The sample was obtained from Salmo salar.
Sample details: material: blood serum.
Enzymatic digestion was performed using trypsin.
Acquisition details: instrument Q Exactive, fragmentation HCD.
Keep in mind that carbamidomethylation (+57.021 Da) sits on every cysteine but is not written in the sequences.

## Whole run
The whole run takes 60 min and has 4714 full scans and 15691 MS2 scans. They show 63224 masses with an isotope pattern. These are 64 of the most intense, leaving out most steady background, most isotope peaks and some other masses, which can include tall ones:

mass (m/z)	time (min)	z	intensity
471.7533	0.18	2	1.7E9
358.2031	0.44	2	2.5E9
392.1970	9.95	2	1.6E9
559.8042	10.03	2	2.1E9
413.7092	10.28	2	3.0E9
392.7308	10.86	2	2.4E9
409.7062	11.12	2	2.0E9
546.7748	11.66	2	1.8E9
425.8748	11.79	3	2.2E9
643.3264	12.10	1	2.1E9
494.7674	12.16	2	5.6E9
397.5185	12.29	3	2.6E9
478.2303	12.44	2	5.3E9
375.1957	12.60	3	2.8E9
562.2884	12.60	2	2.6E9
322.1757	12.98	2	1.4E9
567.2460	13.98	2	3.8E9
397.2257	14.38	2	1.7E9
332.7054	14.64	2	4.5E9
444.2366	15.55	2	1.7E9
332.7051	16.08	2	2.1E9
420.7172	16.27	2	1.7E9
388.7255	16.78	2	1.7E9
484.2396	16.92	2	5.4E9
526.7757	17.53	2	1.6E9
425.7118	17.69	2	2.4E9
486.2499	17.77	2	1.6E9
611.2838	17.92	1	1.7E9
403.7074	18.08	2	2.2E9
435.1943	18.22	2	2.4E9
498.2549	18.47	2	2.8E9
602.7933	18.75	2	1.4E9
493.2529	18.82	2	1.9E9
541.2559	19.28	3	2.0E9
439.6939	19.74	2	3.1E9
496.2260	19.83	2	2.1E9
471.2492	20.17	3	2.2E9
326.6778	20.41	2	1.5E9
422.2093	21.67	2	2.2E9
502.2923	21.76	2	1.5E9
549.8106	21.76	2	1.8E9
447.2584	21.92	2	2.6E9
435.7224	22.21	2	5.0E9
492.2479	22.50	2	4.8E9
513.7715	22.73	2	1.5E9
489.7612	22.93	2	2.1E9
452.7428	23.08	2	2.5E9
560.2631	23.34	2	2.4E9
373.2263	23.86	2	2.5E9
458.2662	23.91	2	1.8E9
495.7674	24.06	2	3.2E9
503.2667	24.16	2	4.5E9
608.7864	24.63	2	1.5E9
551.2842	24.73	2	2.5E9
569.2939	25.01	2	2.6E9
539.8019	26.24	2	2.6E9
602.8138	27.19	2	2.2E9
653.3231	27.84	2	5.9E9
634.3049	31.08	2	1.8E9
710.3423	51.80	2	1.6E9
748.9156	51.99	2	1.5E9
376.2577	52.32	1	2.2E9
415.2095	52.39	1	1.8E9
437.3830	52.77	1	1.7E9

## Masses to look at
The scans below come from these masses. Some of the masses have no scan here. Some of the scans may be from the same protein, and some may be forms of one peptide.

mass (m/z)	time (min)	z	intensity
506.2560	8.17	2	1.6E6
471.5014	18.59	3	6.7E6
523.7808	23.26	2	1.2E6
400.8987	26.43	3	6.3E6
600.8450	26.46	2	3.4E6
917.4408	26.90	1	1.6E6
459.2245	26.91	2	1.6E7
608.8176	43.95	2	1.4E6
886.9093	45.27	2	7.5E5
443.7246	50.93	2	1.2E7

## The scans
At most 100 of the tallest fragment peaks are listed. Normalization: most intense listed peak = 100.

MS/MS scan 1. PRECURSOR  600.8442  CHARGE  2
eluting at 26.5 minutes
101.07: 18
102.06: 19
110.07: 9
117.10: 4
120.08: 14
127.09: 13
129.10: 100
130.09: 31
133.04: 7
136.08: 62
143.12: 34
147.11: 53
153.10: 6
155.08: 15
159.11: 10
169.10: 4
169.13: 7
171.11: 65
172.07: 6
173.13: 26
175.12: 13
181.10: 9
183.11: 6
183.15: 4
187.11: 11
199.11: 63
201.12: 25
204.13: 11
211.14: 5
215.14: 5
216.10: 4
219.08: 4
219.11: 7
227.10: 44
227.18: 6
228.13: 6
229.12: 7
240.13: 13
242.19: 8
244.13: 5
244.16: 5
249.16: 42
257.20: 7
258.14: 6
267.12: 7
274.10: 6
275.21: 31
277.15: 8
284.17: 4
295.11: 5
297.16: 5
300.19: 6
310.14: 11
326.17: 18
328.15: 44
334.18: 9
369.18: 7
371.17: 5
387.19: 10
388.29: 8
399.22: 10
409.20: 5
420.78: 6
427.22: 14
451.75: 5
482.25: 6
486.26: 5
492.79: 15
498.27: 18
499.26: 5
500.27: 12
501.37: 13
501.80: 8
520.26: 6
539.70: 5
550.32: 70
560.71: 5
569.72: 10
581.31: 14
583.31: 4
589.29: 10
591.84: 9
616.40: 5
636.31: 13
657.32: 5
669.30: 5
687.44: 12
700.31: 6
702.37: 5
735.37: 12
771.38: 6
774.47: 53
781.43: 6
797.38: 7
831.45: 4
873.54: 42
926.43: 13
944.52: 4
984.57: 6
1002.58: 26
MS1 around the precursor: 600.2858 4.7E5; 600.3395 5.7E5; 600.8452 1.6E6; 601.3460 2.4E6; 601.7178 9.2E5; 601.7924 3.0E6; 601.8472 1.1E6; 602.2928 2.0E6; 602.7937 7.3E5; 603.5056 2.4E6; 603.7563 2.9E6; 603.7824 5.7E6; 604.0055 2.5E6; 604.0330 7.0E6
Putative peptide: TPEVSADLLKK - 0.99
Ion assignments:
ion	m/z
y1	147.11
y2	275.21
y3	388.29
y4	501.37
y5	616.40
y6	687.44
y7	774.47
y8	873.54
y9	1002.58
y9^2+	501.80
y10^2+	550.32
b2	199.11
b3	328.15
b4	427.22
b7	700.31
y1-H2O	129.10
y1-NH3	130.09
y2-H2O	257.20
y5-NH3^2+	300.19
y9-H2O	984.57
y9-H2O^2+	492.79
b2-H2O	181.10
b3-H2O	310.14
b4-H2O	409.20
a2	171.11
a4	399.22
prec-H2O^2+	591.84
internal-VS-CO	159.11
internal-VS-H2O	169.10
internal-VS	187.11
internal-EV-CO	201.12
internal-PE	227.10
internal-LL	227.18
internal-EV	229.12
internal-VSA-H2O	240.13
internal-LK	242.19
internal-VSA	258.14
internal-SAD	274.10
internal-PEV	326.17
internal-EVSA	387.19
imm(E)	102.06

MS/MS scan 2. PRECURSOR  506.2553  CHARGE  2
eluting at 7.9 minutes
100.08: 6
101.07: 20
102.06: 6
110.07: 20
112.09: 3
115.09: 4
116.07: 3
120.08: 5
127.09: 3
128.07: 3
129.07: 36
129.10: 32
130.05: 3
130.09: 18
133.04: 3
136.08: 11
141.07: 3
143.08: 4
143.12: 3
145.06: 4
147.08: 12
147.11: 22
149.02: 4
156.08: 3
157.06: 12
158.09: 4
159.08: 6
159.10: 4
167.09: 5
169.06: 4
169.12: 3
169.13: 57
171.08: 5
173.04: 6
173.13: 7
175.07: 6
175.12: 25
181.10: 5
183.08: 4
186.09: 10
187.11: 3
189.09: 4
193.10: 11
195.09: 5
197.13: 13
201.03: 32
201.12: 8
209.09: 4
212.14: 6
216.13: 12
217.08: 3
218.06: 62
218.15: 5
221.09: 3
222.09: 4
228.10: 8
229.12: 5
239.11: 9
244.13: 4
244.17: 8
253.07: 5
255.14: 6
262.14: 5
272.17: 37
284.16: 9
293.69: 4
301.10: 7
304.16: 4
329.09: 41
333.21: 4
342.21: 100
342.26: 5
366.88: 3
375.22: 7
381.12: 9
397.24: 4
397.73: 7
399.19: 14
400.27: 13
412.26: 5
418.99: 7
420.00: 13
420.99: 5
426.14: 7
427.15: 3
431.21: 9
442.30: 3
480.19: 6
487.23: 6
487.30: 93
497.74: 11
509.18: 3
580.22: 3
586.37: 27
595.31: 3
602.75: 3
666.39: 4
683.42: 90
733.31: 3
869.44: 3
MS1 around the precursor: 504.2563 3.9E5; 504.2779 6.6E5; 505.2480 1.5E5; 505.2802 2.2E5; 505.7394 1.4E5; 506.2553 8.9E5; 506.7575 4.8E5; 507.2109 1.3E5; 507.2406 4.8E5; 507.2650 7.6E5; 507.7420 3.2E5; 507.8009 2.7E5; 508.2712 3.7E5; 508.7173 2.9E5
Putative peptide: CGQ[-17.0265]PVSKPR - 0.75
Ion assignments:
ion	m/z
y1	175.12
y2	272.17
y3	400.27
y4	487.30
y5	586.37
y5^2+	293.69
y6	683.42
y6^2+	342.21
y7^2+	397.73
b2	218.06
b3	329.09
b4	426.14
y1-NH3	158.09
y2-NH3	255.14
y6-NH3	666.39
y6-H2O^2+	333.21
a1	133.04
a3	301.10
prec-NH3^2+	497.74
internal-GQ[-17.0265]-CO	141.07
internal-GQ[-17.0265]	169.06
internal-PV-CO	169.13
internal-Q[-17.0265]P-CO	181.10
internal-VS	187.11
internal-PV	197.13
internal-Q[-17.0265]P	209.09
internal-SK	216.13
internal-PVS	284.16
internal-PVSK	412.26
imm(R-NH3)	112.09

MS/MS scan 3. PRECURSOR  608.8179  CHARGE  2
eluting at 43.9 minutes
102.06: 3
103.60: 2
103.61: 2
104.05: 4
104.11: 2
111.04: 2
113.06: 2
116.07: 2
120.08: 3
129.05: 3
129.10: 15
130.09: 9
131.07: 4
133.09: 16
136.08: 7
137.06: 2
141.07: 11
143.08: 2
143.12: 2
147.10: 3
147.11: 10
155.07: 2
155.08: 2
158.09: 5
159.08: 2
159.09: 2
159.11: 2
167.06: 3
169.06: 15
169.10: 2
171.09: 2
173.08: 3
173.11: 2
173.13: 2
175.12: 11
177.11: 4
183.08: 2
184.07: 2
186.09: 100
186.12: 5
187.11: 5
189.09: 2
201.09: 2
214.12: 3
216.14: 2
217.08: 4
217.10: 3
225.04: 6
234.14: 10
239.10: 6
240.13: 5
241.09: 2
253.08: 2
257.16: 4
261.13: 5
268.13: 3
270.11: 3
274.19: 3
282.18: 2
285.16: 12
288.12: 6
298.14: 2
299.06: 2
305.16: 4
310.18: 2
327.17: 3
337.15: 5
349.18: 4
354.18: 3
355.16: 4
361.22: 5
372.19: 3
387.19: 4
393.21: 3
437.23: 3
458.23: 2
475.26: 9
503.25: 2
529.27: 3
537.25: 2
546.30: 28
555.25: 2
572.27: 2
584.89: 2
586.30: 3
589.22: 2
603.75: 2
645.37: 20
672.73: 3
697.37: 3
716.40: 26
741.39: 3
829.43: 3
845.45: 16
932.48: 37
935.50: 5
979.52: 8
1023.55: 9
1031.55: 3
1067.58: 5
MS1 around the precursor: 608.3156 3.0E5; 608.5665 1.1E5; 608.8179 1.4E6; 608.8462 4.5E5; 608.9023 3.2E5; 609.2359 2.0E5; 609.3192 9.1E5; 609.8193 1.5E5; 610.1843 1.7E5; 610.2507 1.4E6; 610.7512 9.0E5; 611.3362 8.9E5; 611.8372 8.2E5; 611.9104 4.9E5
Putative peptide: ANVSEAVANSVR - 0.99
Ion assignments:
ion	m/z
y1	175.12
y2	274.19
y3	361.22
y4	475.26
y5	546.30
y6	645.37
y7	716.40
y8	845.45
y9	932.48
y10	1031.55
b2	186.09
b3	285.16
b4	372.19
b6	572.27
y4-NH3	458.23
y5-NH3	529.27
b2-NH3	169.06
b3-NH3	268.13
b4-H2O	354.18
b4-NH3	355.16
b6-NH3	555.25
a2	158.09
a3	257.16
internal-VS-CO	159.11
internal-VS-H2O	169.10
internal-EA-H2O	183.08
internal-NV-CO	186.12
internal-VS	187.11
internal-SE-CO	189.09
internal-EA	201.09
internal-NV	214.12
internal-SE	217.08
internal-SEA-H2O	270.11
internal-SEA	288.12
imm(E)	102.06

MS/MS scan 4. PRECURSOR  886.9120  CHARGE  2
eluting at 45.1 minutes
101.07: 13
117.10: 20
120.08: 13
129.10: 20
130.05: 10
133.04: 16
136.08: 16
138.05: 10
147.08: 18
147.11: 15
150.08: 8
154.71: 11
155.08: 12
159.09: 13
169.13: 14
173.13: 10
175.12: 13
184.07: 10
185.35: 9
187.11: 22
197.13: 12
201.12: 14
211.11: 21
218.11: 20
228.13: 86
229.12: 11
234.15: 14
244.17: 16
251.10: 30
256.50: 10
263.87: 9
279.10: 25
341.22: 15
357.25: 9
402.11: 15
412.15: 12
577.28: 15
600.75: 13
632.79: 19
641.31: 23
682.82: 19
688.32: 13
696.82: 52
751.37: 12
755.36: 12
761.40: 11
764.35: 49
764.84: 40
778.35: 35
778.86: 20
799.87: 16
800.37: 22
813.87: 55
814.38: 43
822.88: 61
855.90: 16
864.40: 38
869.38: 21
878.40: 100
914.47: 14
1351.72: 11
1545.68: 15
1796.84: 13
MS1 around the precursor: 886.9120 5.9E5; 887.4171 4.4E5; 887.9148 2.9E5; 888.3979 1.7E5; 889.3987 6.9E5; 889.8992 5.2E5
Putative peptide: no confident match

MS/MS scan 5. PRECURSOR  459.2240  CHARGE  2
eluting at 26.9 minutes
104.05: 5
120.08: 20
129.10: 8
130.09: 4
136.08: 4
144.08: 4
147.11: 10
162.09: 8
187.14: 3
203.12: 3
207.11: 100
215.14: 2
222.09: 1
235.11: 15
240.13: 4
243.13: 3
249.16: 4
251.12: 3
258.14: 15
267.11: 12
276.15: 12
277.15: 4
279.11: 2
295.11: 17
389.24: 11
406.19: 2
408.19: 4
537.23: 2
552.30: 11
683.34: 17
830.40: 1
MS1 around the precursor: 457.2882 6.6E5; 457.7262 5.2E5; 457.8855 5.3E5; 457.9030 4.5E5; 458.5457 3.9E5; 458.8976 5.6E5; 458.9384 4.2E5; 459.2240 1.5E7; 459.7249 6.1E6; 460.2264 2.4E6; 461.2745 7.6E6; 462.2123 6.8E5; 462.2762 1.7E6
Putative peptide: SFMYIEK - 0.99
Ion assignments:
ion	m/z
y1	147.11
y2	276.15
y3	389.24
y4	552.30
y5	683.34
y6	830.40
b2	235.11
y1-H2O	129.10
y1-NH3	130.09
y2-H2O	258.14
a2	207.11
internal-IE-CO	215.14
internal-IE	243.13
internal-YI-CO	249.16
internal-FM-CO	251.12
internal-MY-CO	267.11
internal-YI	277.15
internal-FM	279.11
internal-MY	295.11
internal-YIE	406.19
internal-MYI	408.19
imm(M)	104.05
imm(F)	120.08
imm(Y)	136.08

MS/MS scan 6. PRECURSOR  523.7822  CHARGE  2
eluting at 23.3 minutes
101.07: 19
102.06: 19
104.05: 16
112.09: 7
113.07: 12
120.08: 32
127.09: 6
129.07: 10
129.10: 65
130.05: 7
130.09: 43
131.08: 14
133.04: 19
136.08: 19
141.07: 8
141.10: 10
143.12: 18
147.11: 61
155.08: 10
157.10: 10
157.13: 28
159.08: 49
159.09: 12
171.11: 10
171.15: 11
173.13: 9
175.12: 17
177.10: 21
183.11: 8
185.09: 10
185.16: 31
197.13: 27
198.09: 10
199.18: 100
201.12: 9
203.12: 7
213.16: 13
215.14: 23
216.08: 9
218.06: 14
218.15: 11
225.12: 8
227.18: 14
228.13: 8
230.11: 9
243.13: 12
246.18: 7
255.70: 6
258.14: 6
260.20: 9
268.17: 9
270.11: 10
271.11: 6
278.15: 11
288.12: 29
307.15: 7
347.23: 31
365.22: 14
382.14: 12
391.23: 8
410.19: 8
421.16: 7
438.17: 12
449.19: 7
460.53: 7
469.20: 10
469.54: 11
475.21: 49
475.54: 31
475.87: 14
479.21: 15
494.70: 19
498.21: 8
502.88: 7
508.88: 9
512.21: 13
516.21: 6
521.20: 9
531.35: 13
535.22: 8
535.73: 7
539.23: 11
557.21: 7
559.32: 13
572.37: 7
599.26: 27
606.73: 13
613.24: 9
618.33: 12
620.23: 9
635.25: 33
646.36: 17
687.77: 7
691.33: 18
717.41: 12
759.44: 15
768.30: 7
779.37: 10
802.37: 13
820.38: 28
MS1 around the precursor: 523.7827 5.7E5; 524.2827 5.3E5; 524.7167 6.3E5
Putative peptide: TGEISPAMIK - 0.99
Ion assignments:
ion	m/z
y1	147.11
y2	260.20
y3	391.23
y5	559.32
y6	646.36
y7	759.44
b2	159.08
b3	288.12
y1-H2O	129.10
y1-NH3	130.09
b2-H2O	141.07
b3-H2O	270.11
a2	131.08
imm(E)	102.06
imm(M)	104.05

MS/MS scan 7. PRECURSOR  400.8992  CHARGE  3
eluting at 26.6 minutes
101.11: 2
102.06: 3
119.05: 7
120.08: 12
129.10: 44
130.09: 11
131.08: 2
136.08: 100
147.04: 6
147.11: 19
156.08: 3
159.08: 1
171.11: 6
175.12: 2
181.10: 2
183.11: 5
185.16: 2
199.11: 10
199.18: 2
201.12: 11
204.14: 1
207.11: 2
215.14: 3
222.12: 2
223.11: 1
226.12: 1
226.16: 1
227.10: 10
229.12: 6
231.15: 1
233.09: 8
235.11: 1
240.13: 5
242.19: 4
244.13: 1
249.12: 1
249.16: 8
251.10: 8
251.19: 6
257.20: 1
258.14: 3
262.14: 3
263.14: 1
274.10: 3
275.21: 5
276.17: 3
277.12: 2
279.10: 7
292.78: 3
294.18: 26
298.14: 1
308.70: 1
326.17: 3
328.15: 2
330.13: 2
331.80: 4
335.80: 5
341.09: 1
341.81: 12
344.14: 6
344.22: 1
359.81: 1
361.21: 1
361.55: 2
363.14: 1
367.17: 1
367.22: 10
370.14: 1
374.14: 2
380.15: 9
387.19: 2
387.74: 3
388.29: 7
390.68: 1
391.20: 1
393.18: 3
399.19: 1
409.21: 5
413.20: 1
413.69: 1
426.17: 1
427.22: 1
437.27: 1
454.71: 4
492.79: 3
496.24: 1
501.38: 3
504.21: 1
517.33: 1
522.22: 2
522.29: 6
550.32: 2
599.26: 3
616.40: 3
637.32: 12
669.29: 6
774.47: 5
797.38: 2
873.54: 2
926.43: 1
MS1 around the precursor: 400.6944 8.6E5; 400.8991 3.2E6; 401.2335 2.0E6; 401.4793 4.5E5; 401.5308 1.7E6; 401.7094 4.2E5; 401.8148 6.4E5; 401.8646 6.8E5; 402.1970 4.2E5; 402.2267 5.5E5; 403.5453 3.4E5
Same neutral mass as scan 1, in a different charge state and at about the same time. Recurring here: scan 1's y1, y2, y3, y4, y5, y7, y8 and y10^2+.
Putative peptide: TPEVSADLLKK - 0.99
Ion assignments:
ion	m/z
y1	147.11
y2	275.21
y3	388.29
y4	501.38
y4^2+	251.19
y5	616.40
y5^2+	308.70
y6^2+	344.22
y7	774.47
y7^2+	387.74
y8	873.54
y8^2+	437.27
y10^2+	550.32
y10^3+	367.22
b2	199.11
b3	328.15
b4	427.22
y1-H2O	129.10
y1-NH3	130.09
y2-H2O	257.20
y9-H2O^2+	492.79
b2-H2O	181.10
b4-H2O	409.21
b5-H2O	496.24
a2	171.11
imm(K)	101.11
imm(E)	102.06
Probable co-eluting peptide: YIEKFEMDK (3+), giving y2 262.14, y3 393.18, y4 522.22, y5 669.29, y6 797.38, y7 926.43

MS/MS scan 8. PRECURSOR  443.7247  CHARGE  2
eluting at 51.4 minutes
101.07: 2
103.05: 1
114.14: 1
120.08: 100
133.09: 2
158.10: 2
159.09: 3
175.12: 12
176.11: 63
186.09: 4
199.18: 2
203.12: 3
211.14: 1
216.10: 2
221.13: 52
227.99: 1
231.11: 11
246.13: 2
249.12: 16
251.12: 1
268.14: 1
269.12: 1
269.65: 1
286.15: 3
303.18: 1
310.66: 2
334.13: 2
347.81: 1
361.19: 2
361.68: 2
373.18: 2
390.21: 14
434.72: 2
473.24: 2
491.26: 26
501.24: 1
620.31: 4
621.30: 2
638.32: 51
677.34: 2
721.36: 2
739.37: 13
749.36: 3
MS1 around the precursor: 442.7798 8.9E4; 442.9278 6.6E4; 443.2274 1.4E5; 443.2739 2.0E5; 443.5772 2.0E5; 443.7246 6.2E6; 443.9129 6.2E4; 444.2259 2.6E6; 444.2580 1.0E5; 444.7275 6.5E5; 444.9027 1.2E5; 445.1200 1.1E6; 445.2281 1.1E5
Putative peptide: FTFTSQR - 0.99
Ion assignments:
ion	m/z
y1	175.12
y2	303.18
y3	390.21
y4	491.26
y4^2+	246.13
y5	638.32
y6	739.37
b2	249.12
y1-NH3	158.10
y2-NH3	286.15
y3-NH3	373.18
y4-H2O	473.24
y5-H2O	620.31
y5-NH3	621.30
y5-H2O^2+	310.66
y6-H2O	721.36
y6-H2O^2+	361.19
b2-H2O	231.11
a2	221.13
prec-H2O^2+	434.72
internal-SQ	216.10
imm(Q)	101.07
imm(F)	120.08

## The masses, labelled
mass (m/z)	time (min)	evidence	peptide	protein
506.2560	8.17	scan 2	CGQ[-17.0265]PVSKPR (uncertain)	Plasminogen (A0A1S3MAB2), if the peptide is right
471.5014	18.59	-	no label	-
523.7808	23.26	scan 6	TGEISPAMIK	Triosephosphate isomerase (A0A1S3P5Q0)
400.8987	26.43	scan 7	TPEVSADLLKK	a variant or close relative of Lipocalin (A0A1S3QB59)
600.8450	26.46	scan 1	TPEVSADLLKK	a variant or close relative of Lipocalin (A0A1S3QB59)
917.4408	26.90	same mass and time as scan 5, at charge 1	SFMYIEK	Plasminogen (A0A1S3MAB2)
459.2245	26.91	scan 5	SFMYIEK	Plasminogen (A0A1S3MAB2)
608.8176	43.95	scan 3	ANVSEAVANSVR	Triosephosphate isomerase (A0A1S3P5Q0)
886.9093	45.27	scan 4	no label	-
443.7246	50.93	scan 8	FTFTSQR	Lipocalin (A0A1S3QB59)

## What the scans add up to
- Scans 1, 7 and 8: 2 peptides of Lipocalin (LOC106590529, A0A1S3QB59) or of its close relatives.
- Scans 3 and 6: 2 peptides of Triosephosphate isomerase (LOC106583351, A0A1S3P5Q0). These scans cover residues 74-83 and 193-204 of its 247 residues.